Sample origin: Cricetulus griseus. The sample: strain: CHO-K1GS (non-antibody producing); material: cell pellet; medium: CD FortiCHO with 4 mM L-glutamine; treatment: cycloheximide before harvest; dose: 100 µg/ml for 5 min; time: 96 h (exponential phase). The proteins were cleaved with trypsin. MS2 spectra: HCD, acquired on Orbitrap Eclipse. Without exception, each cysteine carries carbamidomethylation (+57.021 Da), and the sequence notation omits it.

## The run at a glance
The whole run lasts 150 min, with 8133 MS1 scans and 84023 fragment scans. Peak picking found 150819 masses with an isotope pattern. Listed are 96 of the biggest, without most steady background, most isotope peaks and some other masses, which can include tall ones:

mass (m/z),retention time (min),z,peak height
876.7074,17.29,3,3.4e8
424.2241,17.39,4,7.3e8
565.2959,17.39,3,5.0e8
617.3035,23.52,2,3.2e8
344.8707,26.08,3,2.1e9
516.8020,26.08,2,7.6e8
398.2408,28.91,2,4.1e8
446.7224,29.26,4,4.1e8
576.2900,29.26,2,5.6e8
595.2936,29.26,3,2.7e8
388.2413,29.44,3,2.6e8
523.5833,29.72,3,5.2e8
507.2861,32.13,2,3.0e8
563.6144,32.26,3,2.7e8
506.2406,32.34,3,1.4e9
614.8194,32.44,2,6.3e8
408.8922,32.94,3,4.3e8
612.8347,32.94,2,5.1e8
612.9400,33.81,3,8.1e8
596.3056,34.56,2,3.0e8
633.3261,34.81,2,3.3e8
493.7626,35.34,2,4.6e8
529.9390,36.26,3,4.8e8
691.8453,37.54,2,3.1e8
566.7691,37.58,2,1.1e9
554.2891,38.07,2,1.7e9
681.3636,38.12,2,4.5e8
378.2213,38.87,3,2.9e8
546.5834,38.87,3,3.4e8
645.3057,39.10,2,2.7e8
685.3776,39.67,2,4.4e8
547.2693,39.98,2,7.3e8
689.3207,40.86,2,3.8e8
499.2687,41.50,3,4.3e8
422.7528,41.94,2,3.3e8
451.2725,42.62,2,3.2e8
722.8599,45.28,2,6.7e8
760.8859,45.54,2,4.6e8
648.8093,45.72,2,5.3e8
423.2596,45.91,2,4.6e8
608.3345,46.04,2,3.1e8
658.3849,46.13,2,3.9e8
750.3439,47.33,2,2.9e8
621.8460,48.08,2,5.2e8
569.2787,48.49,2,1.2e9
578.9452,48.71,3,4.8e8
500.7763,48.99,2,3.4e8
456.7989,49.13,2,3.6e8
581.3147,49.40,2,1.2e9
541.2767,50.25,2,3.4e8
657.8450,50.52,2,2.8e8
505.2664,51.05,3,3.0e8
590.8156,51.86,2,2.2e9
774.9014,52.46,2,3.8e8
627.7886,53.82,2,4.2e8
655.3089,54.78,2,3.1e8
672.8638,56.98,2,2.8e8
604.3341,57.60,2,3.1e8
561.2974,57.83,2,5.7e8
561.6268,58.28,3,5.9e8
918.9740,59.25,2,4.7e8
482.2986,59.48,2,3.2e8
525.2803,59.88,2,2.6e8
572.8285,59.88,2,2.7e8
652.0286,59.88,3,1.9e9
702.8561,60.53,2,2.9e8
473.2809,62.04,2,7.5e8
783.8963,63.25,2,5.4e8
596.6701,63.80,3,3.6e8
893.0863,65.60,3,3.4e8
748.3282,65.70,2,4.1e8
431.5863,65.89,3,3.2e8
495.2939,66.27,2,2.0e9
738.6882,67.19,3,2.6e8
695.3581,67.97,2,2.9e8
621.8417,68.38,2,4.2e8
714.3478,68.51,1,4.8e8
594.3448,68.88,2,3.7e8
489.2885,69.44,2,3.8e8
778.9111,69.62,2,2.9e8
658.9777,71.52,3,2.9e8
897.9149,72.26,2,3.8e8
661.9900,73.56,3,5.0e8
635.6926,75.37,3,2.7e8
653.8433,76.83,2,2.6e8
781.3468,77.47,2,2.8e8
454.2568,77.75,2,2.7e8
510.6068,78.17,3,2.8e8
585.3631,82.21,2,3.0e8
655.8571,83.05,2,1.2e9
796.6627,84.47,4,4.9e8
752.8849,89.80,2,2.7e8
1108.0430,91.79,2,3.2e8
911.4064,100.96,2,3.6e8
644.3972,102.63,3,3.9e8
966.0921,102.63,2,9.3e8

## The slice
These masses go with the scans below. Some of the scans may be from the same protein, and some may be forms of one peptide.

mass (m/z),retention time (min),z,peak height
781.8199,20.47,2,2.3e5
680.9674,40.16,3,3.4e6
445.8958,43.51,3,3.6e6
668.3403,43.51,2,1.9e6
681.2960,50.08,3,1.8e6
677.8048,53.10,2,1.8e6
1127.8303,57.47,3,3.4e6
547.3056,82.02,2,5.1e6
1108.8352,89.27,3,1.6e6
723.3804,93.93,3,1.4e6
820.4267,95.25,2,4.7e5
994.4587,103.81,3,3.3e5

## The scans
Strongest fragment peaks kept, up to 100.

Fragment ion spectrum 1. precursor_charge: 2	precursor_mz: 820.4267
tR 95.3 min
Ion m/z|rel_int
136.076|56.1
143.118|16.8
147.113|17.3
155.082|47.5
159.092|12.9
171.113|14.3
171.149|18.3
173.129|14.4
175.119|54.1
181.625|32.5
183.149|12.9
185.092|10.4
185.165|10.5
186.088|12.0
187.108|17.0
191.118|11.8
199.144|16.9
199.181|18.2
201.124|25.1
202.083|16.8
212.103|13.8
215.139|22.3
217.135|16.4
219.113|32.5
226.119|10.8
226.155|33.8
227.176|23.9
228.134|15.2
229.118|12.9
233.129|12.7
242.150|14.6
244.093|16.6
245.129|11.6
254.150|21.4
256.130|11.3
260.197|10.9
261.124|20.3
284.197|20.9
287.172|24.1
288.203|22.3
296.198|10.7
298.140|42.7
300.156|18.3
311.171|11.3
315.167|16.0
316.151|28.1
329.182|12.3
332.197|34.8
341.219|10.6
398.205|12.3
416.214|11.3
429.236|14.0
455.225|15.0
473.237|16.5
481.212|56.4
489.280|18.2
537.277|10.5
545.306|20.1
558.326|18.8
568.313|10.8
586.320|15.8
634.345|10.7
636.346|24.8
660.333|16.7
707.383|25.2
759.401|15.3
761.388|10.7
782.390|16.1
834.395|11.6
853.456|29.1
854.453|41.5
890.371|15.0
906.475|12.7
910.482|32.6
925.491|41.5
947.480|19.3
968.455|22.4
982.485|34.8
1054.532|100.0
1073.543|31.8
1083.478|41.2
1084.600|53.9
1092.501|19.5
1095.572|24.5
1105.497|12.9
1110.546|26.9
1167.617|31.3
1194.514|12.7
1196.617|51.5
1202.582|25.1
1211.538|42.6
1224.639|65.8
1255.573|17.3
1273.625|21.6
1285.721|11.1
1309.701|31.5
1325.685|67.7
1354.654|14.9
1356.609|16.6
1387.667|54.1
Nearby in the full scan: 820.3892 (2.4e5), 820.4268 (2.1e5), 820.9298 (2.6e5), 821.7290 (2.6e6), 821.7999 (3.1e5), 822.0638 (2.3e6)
Candidate: SGGITGIEAFAFGSGLR, probability 0.99
Source protein: [histone H3]-lysine(4) N-methyltransferase (Setd1a, A0A9J7JHN1)
Ions assigned:
175.119,y1+
202.083,b3+
228.134,int GGI
287.172,a4+
288.203,y2+
300.156,int GIE
315.167,b4+
329.182,int GGIT
398.205,b5-H2O+
416.214,b5+
455.225,b6-H2O+
473.237,b6+
489.280,y5+
558.326,a7+
568.313,b7-H2O+
586.320,b7+
636.346,y6+
707.383,y7+
854.453,y8+
925.491,y9+
1054.532,y10+
1167.617,y11+
1224.639,y12+
1325.685,y13+
Looks chimeric with: AFIITINSFGTELSK (2+), giving y1+ 147.113, b2+ 219.113, b3+ 332.197, y6+ 634.345, y9+ 982.485, y10+ 1095.572, y11+ 1196.617, y12+ 1309.701

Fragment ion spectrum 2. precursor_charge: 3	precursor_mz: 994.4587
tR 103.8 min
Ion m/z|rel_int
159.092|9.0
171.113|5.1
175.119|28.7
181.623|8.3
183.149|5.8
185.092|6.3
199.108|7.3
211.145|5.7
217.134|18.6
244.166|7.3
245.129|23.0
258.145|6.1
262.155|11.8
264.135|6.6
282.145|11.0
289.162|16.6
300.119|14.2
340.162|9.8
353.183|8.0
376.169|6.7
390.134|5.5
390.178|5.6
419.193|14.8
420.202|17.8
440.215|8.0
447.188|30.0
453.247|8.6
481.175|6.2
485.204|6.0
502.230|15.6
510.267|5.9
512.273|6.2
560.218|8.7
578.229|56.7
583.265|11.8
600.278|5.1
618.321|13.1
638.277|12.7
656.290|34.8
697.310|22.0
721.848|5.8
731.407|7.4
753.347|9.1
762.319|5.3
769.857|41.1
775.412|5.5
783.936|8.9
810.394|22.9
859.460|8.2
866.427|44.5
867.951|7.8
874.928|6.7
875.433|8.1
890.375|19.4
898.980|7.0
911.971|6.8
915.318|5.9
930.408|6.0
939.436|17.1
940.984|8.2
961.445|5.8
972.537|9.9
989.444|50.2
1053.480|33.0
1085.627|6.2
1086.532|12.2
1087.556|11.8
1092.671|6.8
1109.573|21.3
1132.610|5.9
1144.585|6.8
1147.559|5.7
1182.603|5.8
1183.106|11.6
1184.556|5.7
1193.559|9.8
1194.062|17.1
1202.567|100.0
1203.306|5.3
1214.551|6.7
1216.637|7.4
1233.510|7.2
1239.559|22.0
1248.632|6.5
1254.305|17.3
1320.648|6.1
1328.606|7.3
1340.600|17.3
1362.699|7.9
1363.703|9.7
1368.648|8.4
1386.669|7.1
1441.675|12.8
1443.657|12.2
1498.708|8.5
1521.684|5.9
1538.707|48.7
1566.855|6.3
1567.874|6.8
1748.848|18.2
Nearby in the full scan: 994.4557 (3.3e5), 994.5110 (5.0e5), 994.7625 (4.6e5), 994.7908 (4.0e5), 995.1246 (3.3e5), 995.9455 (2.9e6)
Candidate: SDPFMPPSASSEPLPTTWNELNYMGGR, probability 0.99
Source protein: A-kinase anchor protein 8 (H671_5g15142, A0A061HZM1)
Ions assigned:
159.092,immonium W
171.113,int PT-CO
175.119,y1+
183.149,int PL-CO
185.092,int PS
199.108,int PT
211.145,int PL
217.134,int PF-CO
245.129,int PF
264.135,int PPS-H2O
282.145,int PPS
289.162,y3+
300.119,b3+
353.183,int PPSA
376.169,int PFM
419.193,a4+
420.202,y4+
440.215,int PPSAS
447.188,b4+
560.218,b5-H2O+
578.229,b5+
583.265,y5+
600.278,int PTTWN
697.310,y6+
769.857,y13++
810.394,y7+
874.928,y15++
875.433,y15++ 13C
930.408,b9+
939.436,y8+
1053.480,y9+
1193.559,y22-H2O++
1194.062,y22-NH3++
1202.567,y22++
1233.510,b12+
1239.559,y10+
1340.600,y11+
1443.657,b14+
1521.684,y13-NH3+
1538.707,y13+
1748.848,y15+

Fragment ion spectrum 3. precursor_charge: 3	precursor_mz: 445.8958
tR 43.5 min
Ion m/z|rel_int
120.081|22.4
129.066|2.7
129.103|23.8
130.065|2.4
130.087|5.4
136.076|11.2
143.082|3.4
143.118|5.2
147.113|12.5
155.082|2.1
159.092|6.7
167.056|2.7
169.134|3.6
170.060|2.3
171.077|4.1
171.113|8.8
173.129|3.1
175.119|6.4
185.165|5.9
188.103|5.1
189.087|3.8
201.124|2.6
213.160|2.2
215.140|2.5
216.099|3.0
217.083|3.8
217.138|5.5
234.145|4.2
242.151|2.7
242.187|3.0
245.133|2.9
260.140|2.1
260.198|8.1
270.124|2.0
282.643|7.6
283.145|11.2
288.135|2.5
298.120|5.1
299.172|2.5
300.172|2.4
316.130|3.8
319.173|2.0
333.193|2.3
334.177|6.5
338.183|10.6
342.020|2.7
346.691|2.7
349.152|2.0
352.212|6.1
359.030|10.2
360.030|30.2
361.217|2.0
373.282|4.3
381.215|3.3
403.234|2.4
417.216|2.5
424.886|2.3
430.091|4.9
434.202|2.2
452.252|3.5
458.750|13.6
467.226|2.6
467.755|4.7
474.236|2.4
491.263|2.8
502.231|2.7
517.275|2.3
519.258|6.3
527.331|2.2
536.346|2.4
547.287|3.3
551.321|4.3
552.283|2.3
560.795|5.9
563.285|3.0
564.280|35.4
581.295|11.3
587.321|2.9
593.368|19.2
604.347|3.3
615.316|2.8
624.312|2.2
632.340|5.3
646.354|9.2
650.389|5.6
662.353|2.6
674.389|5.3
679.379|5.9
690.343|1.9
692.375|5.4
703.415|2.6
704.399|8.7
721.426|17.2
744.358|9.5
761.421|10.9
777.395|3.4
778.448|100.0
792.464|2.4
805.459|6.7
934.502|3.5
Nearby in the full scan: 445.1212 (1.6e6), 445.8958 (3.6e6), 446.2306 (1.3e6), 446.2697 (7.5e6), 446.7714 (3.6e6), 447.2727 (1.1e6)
Candidate: NTWELKPEYR, probability 0.99
Source protein: General transcription factor IIF subunit 2 (Gtf2f2, G3H834)
Ions assigned:
136.076,immonium Y
159.092,immonium W
175.119,y1+
188.103,a2+
216.099,b2+
282.643,y4++
338.183,y2+
346.691,y5++
403.234,y6++
458.750,y7-H2O++
467.226,y3+
467.755,y7++
552.283,y8-NH3++
560.795,y8++
564.280,y4+
692.375,y5+
805.459,y6+
934.502,y7+
Looks chimeric with: IGQGYLIK (2+), giving y1+ 147.113, b2+ 171.113, y2+ 260.198, b3+ 299.172, y3+ 373.282, b5+ 519.258, y4+ 536.346, y5+ 593.368, b6+ 632.340, y6+ 721.426, y7+ 778.448

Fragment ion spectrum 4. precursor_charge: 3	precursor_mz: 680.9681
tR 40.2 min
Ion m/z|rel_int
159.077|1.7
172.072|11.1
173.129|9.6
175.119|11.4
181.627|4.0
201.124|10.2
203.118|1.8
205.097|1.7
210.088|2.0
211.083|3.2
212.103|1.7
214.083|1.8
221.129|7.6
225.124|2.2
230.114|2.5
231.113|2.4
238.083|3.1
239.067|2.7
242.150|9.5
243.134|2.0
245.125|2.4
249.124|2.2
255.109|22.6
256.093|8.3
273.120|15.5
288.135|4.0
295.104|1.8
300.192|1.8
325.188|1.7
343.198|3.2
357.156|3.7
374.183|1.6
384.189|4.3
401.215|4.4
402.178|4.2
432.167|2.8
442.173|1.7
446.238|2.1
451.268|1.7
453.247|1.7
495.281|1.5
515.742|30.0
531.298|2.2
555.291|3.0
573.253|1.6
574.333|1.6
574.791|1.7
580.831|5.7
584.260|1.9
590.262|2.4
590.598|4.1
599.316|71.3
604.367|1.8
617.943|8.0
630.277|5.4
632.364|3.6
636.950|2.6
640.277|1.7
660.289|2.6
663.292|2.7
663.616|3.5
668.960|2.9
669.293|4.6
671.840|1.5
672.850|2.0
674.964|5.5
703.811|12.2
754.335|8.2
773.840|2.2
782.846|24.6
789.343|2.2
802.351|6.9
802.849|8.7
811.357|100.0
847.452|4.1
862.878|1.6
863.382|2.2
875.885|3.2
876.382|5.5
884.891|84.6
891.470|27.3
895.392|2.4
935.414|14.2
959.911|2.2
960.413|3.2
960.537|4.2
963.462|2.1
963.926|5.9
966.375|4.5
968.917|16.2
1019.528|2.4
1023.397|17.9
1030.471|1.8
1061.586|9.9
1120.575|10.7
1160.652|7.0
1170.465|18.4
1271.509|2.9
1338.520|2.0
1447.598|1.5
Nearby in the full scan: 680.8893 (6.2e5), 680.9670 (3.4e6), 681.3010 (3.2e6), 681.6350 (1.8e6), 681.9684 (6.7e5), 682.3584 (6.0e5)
Candidate: NGTFGGTFNDCRDPTPER, probability 0.99
Source protein: A-kinase anchor protein 8 (H671_5g15142, A0A061HZM1)
Ions assigned:
159.077,int GT
172.072,b2+
175.119,y1+
205.097,int FG
221.129,int TF-CO
231.113,int TF-H2O
245.125,a3+
249.124,int TF
255.109,b3-H2O+
256.093,b3-NH3+
273.120,b3+
384.189,y3-NH3+
401.215,y3+
402.178,b4-H2O+
432.167,int DCR
515.742,y8++
573.253,y9++
590.262,y15+++
590.598,y15+++ 13C
599.316,y5+
630.277,y10++
674.964,parent-H2O+++
703.811,y11++
754.335,y12++
773.840,y13-H2O++
782.846,y13++
802.351,y14-H2O++
802.849,y14-NH3++
811.357,y14++
875.885,y15-H2O++
876.382,y15-NH3++
884.891,y15++
935.414,y16++
963.926,y17++
1030.471,y8+
Looks chimeric with: TVVTLQDSLEKK (2+), giving b2+ 201.124, b3+ 300.192, y5+ 604.367, y7+ 847.452, y8+ 960.537, y9+ 1061.586, y10+ 1160.652

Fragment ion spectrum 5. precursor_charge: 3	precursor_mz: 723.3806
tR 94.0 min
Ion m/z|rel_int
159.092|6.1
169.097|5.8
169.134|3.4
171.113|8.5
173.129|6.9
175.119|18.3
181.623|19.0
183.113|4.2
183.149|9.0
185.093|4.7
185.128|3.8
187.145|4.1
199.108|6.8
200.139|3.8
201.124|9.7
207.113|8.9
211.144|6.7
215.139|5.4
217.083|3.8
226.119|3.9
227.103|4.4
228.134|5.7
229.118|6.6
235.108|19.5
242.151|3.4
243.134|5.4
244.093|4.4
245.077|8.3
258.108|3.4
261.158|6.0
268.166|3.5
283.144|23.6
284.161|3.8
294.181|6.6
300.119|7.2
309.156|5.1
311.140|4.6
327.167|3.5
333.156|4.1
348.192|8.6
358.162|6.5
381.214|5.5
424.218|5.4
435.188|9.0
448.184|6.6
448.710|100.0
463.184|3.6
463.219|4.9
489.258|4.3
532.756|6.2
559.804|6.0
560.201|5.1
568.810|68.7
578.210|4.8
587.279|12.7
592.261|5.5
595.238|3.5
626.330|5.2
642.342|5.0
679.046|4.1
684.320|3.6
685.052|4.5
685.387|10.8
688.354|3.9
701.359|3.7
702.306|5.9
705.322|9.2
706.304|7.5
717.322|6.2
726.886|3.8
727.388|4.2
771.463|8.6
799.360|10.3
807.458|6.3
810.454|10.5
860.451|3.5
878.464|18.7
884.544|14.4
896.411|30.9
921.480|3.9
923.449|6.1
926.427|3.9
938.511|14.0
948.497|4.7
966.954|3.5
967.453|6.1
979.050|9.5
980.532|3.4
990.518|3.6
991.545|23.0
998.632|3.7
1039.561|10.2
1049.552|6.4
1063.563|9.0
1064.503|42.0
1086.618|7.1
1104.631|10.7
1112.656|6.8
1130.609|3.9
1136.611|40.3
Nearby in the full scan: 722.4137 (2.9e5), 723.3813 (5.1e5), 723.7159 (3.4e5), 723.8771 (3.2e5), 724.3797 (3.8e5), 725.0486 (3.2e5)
Candidate: TPTVPDLPGLLPAPPDGPEER, probability 0.99
Source protein: Protein MTSS 1 isoform X8 (Mtss1, A0A9J7K083)
Ions assigned:
171.113,a2+
175.119,y1+
199.108,b2+
268.166,int LPG
381.214,b4-H2O+
448.710,y8++
532.756,y10++
587.279,y5+
702.306,y6+
799.360,y7+
860.451,b9-H2O+
878.464,b9+
896.411,y8+
967.453,y9+
991.545,b10+
1064.503,y10+
1086.618,b11-H2O+
1104.631,b11+

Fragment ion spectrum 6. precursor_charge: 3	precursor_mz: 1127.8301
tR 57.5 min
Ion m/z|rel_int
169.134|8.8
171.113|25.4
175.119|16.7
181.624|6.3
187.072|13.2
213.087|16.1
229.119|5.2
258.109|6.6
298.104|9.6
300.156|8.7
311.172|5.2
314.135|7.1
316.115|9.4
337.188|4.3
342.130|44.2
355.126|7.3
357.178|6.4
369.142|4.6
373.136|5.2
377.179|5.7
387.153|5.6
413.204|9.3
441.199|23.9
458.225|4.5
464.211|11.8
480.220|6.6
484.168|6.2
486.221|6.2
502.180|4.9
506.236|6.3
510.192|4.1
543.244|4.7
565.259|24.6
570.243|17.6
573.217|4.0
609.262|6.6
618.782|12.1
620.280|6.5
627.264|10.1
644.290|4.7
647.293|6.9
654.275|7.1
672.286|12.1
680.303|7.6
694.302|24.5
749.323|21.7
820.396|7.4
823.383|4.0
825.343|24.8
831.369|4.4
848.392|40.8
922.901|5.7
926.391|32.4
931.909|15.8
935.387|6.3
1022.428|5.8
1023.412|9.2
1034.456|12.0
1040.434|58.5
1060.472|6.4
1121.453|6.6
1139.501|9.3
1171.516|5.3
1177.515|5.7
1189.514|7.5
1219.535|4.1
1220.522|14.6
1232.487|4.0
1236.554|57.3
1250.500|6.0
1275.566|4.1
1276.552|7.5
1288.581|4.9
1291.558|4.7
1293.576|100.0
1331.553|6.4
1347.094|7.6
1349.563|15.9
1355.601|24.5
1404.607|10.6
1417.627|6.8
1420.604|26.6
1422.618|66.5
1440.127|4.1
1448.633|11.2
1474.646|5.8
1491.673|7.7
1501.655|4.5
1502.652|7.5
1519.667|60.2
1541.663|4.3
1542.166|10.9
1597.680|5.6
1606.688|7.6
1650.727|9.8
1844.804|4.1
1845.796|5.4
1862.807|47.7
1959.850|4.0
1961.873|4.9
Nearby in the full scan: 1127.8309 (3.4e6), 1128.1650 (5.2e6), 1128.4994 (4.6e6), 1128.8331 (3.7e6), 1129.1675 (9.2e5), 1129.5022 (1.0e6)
Candidate: AVEGEGEPAAEHNEVPDEVEGPVNTMETSSDR, probability 0.99
Source protein: A-kinase anchor protein 8 (H671_5g15142, A0A061HZM1)
Ions assigned:
171.113,b2+
175.119,y1+
187.072,int EG
213.087,int PD
229.119,int VE
298.104,int EGE-H2O
300.156,b3+
311.172,int PVN
316.115,int EGE
342.130,int PDE
357.178,b4+
373.136,int EGEG
377.179,y3+
441.199,int EVPD
458.225,a5+
464.211,y4+
480.220,int HNEV
486.221,b5+
506.236,int PAAEH
510.192,int EHNE
543.244,b6+
565.259,y5+
570.243,int PDEVE
618.782,y11++
620.280,int PAAEHN
627.264,int PDEVEG
644.290,a7+
647.293,y12++
654.275,b7-H2O+
672.286,b7+
694.302,y6+
825.343,y7+
922.901,y17-H2O++
926.391,y8+
931.909,y17++
1023.412,y9-NH3+
1139.501,y10+
1177.515,b12+
1219.535,y11-NH3+
1236.554,y11+
1275.566,y12-H2O+
1276.552,y12-NH3+
1291.558,b13+
1293.576,y12+
1347.094,y25-NH3++
1355.601,y25++
1404.607,y13-H2O+
1420.604,b14+
1422.618,y13+
1440.127,y27-NH3++
1448.633,y27++
1491.673,a15+
1501.655,b15-H2O+
1502.652,b15-NH3+
1519.667,b15+
1541.663,y29++
1542.166,y29++ 13C
1597.680,y30-NH3++
1650.727,y15+
1844.804,y17-H2O+
1845.796,y17-NH3+
1862.807,y17+
1959.850,b19+
1961.873,y18+

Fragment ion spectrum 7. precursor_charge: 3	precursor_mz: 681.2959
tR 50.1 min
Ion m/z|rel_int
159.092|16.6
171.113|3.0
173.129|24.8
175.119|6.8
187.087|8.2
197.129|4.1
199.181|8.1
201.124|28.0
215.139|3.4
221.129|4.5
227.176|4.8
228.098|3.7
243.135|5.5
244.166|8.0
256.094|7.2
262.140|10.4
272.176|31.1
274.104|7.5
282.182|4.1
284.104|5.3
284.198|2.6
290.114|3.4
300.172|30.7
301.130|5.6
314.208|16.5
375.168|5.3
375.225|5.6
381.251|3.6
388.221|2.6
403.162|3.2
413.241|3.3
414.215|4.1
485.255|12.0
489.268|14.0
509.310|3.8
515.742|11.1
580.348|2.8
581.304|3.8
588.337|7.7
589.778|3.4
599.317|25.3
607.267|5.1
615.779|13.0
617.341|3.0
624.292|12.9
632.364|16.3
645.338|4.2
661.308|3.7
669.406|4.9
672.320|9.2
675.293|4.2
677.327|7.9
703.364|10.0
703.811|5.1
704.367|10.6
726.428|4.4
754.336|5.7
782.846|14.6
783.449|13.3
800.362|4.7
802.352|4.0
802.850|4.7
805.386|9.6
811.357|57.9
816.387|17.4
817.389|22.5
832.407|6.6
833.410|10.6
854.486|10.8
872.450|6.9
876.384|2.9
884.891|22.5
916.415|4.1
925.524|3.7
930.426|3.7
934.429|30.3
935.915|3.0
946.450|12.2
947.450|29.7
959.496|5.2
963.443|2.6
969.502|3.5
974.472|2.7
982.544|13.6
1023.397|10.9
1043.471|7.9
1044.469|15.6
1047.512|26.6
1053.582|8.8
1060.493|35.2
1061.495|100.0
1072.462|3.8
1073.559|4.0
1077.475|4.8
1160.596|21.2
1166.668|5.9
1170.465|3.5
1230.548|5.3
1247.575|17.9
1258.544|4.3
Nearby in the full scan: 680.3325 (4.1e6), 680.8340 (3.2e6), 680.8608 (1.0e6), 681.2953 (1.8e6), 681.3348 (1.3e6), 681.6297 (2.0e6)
Compared with scan 4, this peptide measures about 0.98 Da heavier. Shared peaks include that scan's y1+, y5+, y8++, y11++, y12++, y13++, y14++ and y15++. Moved by the same mass: scan 4's b3+ to 274.104.
Candidate: N[Deamidated]GTFGGTFNDCRDPTPER, probability 0.90
Source protein: A-kinase anchor protein 8 (H671_5g15142, A0A061HZM1)
Ions assigned:
175.119,y1+
256.094,b3-H2O+
274.104,b3+
403.162,b4-H2O+
515.742,y8++
581.304,y5-H2O+
599.317,y5+
675.293,parent-H2O+++
703.811,y11++
754.336,y12++
782.846,y13++
802.352,y14-H2O++
802.850,y14-NH3++
811.357,y14++
876.384,y15-NH3++
884.891,y15++

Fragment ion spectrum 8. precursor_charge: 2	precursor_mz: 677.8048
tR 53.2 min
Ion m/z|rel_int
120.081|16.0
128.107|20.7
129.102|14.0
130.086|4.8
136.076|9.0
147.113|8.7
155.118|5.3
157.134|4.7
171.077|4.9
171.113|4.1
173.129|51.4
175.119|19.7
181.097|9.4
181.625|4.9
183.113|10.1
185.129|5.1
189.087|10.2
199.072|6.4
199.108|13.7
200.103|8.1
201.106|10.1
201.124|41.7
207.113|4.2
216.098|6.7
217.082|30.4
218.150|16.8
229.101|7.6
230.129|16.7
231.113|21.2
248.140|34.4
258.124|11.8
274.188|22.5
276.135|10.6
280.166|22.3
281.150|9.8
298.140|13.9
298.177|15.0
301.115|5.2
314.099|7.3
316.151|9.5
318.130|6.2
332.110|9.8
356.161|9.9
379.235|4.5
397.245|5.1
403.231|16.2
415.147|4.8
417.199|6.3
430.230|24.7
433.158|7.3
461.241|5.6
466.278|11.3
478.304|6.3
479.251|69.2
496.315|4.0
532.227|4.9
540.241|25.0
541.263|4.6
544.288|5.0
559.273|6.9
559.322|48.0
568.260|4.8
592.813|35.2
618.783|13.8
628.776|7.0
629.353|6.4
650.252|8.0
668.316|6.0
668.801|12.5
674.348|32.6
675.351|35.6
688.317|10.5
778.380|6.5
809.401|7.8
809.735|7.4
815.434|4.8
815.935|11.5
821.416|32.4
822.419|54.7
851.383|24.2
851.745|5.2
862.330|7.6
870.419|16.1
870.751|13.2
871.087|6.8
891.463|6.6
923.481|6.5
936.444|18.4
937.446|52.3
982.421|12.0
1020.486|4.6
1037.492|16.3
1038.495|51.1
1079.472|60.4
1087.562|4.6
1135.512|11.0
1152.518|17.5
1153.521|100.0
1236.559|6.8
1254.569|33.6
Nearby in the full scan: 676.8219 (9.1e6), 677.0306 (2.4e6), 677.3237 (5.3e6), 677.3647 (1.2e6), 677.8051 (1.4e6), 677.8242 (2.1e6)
Candidate: QFPMYEEPDAK, probability 0.99
Source protein: A-kinase anchor protein 8 (H671_5g15142, A0A061HZM1)
Ions assigned:
120.081,immonium F
129.102,y1-H2O+
130.086,y1-NH3+
136.076,immonium Y
147.113,y1+
201.124,y2-NH3+
218.150,y2+
248.140,a2+
258.124,b2-H2O+
276.135,b2+
316.151,y3-NH3+
356.161,b3-NH3+
430.230,y4+
540.241,y9++
541.263,y5-H2O+
559.273,y5+
650.252,int PMYEE
668.801,parent-H2O++
688.317,y6+
851.383,y7+
982.421,y8+
1079.472,y9+
Looks chimeric with: VTDTDFDGVEVR (2+), giving y1+ 175.119, y2+ 274.188, y3+ 403.231, b4+ 417.199, b5+ 532.227, y5+ 559.322, y6+ 674.348, y7+ 821.416, y8+ 936.444, y9+ 1037.492, y10+ 1152.518

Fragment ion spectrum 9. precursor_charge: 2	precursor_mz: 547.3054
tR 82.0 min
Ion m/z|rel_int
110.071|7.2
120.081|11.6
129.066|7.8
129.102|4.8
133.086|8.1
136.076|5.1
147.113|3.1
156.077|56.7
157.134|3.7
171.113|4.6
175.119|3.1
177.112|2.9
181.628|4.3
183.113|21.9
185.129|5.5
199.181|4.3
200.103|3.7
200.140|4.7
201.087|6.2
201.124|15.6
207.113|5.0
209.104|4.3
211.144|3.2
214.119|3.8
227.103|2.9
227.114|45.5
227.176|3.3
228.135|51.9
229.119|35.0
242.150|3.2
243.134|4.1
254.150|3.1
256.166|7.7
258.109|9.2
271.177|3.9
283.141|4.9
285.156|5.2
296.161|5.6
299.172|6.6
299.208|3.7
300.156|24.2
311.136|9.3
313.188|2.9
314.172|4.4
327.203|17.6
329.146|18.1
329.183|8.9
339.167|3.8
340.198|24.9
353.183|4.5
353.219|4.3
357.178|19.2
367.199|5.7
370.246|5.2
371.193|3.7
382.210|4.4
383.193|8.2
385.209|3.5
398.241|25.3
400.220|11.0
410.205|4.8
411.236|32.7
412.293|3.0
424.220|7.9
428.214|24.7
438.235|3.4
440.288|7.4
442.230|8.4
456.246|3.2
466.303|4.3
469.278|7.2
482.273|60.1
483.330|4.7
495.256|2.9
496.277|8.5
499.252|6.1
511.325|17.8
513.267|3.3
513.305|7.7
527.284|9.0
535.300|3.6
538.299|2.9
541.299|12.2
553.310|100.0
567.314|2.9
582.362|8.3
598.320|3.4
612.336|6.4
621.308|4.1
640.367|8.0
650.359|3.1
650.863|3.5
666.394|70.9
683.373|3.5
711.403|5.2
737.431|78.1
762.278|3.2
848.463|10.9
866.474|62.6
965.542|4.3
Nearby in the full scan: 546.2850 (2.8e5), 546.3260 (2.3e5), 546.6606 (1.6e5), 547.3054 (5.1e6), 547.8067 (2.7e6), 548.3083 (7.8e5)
Candidate: QEGLLSRYK, probability 0.90
Source protein: Coiled-coil alpha-helical rod protein 1 (Cchcr1, A0A9J7J4T7)
Ions assigned:
129.102,y1-H2O+
136.076,immonium Y
147.113,y1+
258.109,b2+
400.220,a4+
410.205,b4-H2O+
428.214,b4+
513.305,a5+
535.300,y4-H2O+
538.299,parent-H2O++
541.299,b5+
553.310,y4+
666.394,y5+
965.542,y8+

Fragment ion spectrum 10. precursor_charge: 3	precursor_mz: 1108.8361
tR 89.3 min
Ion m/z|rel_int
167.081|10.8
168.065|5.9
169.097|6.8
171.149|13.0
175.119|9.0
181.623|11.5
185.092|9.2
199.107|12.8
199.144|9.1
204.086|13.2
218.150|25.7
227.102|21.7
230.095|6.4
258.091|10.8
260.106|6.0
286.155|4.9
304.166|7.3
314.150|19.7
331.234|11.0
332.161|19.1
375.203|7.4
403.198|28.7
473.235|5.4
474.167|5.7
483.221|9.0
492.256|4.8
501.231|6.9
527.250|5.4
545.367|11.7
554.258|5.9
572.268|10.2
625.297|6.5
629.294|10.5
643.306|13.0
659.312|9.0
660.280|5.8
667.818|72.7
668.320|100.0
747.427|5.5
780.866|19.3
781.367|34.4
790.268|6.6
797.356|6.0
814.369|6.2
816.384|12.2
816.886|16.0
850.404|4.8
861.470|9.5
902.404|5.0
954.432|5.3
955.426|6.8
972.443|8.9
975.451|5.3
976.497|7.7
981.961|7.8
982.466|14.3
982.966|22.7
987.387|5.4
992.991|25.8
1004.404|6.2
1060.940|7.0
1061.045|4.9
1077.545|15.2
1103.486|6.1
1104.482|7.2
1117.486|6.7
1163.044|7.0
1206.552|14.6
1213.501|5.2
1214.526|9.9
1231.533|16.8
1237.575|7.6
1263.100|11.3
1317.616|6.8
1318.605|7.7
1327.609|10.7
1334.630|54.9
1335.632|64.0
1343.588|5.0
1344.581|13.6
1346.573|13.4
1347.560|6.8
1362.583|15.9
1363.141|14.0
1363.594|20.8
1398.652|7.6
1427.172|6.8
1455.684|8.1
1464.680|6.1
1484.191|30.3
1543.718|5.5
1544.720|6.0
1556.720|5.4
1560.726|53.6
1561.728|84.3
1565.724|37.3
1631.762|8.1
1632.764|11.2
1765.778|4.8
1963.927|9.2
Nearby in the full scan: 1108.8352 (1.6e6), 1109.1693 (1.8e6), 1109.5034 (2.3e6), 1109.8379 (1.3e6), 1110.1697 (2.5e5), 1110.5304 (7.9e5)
Candidate: ASDGGLAAGNSAMQMPSFAPEPCTDNSDTLIAK, probability 0.99
Source protein: A-kinase anchor protein 8 (H671_5g15142, A0A061HZM1)
Ions assigned:
218.150,y2+
314.150,int PSF-H2O
331.234,y3+
332.161,int PSF
403.198,int PSFA
473.235,a6+
474.167,int PCTD
483.221,b6-H2O+
501.231,b6+
545.367,y5+
554.258,b7-H2O+
572.268,b7+
625.297,b8-H2O+
629.294,int PSFAPE
643.306,b8+
667.818,y12++
668.320,y12++ 13C
747.427,y7+
780.866,y14++
781.367,y14++ 13C
814.369,b10+
816.384,y15++
816.886,y15++ 13C
861.470,y8+
954.432,b12-H2O+
972.443,b12+
976.497,y9+
981.961,y18++
982.466,y18++ 13C
982.966,y18++ 13C2
1077.545,y10+
1103.486,b13+
1104.482,b13+ 13C
1231.533,b14+
1237.575,y11+
1334.630,y12+
1335.632,y12+ 13C
1344.581,b15-H2O+
1362.583,b15+
1363.594,b15+ 13C
1560.726,y14+
1561.728,y14+ 13C
1631.762,y15+
1632.764,y15+ 13C

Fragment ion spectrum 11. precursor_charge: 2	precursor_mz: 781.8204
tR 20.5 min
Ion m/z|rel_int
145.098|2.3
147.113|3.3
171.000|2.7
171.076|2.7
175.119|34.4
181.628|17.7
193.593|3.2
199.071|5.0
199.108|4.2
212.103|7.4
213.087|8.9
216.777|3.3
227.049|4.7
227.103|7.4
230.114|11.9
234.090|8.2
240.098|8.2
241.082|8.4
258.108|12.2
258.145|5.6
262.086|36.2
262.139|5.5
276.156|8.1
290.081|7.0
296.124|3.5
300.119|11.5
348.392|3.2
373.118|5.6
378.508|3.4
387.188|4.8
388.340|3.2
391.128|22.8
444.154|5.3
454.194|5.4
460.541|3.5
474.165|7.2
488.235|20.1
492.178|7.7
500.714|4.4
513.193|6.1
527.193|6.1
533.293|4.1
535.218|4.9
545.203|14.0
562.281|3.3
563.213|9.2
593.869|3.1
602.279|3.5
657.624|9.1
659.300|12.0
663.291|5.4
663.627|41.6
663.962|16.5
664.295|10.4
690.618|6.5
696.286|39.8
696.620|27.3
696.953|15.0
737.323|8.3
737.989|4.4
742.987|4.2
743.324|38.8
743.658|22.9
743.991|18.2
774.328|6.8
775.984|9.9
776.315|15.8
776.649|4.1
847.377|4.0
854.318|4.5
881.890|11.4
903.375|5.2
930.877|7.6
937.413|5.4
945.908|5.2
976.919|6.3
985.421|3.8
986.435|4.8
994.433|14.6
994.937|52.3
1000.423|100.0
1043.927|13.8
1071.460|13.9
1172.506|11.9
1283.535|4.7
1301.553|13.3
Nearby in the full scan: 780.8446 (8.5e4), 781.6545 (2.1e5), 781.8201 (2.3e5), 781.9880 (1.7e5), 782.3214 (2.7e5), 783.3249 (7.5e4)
Candidate: TCETAPEDGNPEDK, probability 0.99
Source protein: A-kinase anchor protein 8 (H671_5g15142, A0A061HZM1)
Ions assigned:
147.113,y1+
234.090,a2+
262.086,b2+
262.139,y2+
373.118,b3-H2O+
391.128,b3+
474.165,b4-H2O+
488.235,y4+
492.178,b4+
500.714,y9++
513.193,int PEDGN
535.218,a5+
545.203,b5-H2O+
563.213,b5+
602.279,y5+
659.300,y6+
774.328,y7+
903.375,y8+
1000.423,y9+
1071.460,y10+
1172.506,y11+
1283.535,y12-H2O+
1301.553,y12+

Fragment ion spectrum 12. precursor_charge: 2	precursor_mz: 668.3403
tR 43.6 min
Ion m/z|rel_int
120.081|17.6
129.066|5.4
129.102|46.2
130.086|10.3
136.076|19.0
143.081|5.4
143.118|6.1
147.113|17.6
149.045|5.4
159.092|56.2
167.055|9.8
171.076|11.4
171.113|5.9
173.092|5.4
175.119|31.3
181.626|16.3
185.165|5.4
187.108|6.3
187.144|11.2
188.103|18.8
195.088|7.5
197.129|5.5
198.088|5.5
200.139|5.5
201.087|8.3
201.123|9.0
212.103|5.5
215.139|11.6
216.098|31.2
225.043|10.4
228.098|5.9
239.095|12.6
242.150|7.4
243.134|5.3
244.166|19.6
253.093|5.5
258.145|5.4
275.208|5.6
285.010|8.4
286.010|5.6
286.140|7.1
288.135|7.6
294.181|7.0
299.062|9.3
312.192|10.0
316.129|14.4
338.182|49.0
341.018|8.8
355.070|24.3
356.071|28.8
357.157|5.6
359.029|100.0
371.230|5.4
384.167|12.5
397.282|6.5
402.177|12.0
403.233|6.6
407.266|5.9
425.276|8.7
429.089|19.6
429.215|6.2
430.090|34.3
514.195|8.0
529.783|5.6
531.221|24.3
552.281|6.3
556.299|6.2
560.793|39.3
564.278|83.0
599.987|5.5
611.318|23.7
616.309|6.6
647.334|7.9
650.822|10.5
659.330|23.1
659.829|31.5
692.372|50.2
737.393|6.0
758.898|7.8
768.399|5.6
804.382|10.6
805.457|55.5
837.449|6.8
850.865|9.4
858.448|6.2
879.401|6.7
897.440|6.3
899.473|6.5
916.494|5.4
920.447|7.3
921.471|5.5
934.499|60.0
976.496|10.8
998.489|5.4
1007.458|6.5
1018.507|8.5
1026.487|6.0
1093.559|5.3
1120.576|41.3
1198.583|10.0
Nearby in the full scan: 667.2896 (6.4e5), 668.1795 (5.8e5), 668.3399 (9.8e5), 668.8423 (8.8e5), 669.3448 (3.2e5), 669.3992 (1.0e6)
Same neutral mass as scan 3, at another charge and at about the same time. Recurring here: that scan's y1+, y2+, y4+, y5+, y6+, y6++, y7+ and y8++.
Candidate: NTWELKPEYR, probability 0.99
Source protein: General transcription factor IIF subunit 2 (Gtf2f2, G3H834)
Ions assigned:
136.076,immonium Y
159.092,immonium W
175.119,y1+
188.103,a2+
198.088,b2-H2O+
215.139,int EL-CO
216.098,b2+
243.134,int EL
288.135,int TW
316.129,int WE
338.182,y2+
371.230,int ELK
384.167,b3-H2O+
402.177,b3+
403.233,y6++
429.215,int WEL
514.195,b4-NH3+
531.221,b4+
552.281,y8-NH3++
560.793,y8++
564.278,y4+
611.318,y9++
659.330,parent-H2O++
659.829,parent-NH3++
692.372,y5+
805.457,y6+
916.494,y7-H2O+
934.499,y7+
998.489,b8+
1120.576,y8+

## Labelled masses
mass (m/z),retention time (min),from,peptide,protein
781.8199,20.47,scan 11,TCETAPEDGNPEDK,A-kinase anchor protein 8 (A0A061HZM1)
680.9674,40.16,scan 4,NGTFGGTFNDCRDPTPER,A-kinase anchor protein 8 (A0A061HZM1)
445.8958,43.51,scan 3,NTWELKPEYR,Gtf2f2
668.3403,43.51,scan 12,NTWELKPEYR,Gtf2f2
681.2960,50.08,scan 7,N[Deamidated]GTFGGTFNDCRDPTPER,A-kinase anchor protein 8 (A0A061HZM1)
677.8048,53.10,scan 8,QFPMYEEPDAK,A-kinase anchor protein 8 (A0A061HZM1)
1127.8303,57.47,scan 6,AVEGEGEPAAEHNEVPDEVEGPVNTMETSSDR,A-kinase anchor protein 8 (A0A061HZM1)
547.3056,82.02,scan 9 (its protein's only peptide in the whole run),QEGLLSRYK,Cchcr1 (rests on one peptide)
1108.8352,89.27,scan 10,ASDGGLAAGNSAMQMPSFAPEPCTDNSDTLIAK,A-kinase anchor protein 8 (A0A061HZM1)
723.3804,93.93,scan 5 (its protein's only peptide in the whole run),TPTVPDLPGLLPAPPDGPEER,Mtss1 (rests on one peptide)
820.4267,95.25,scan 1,SGGITGIEAFAFGSGLR,Setd1a
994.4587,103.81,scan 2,SDPFMPPSASSEPLPTTWNELNYMGGR,A-kinase anchor protein 8 (A0A061HZM1)

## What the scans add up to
- Scans 2, 4, 6, 7, 8, 10 and 11: 6 peptides of A-kinase anchor protein 8 (H671_5g15142, A0A061HZM1). These scans cover residues 688-720, 788-805, 838-864, 936-946, 1230-1261 and 1271-1284 of its 1327 residues.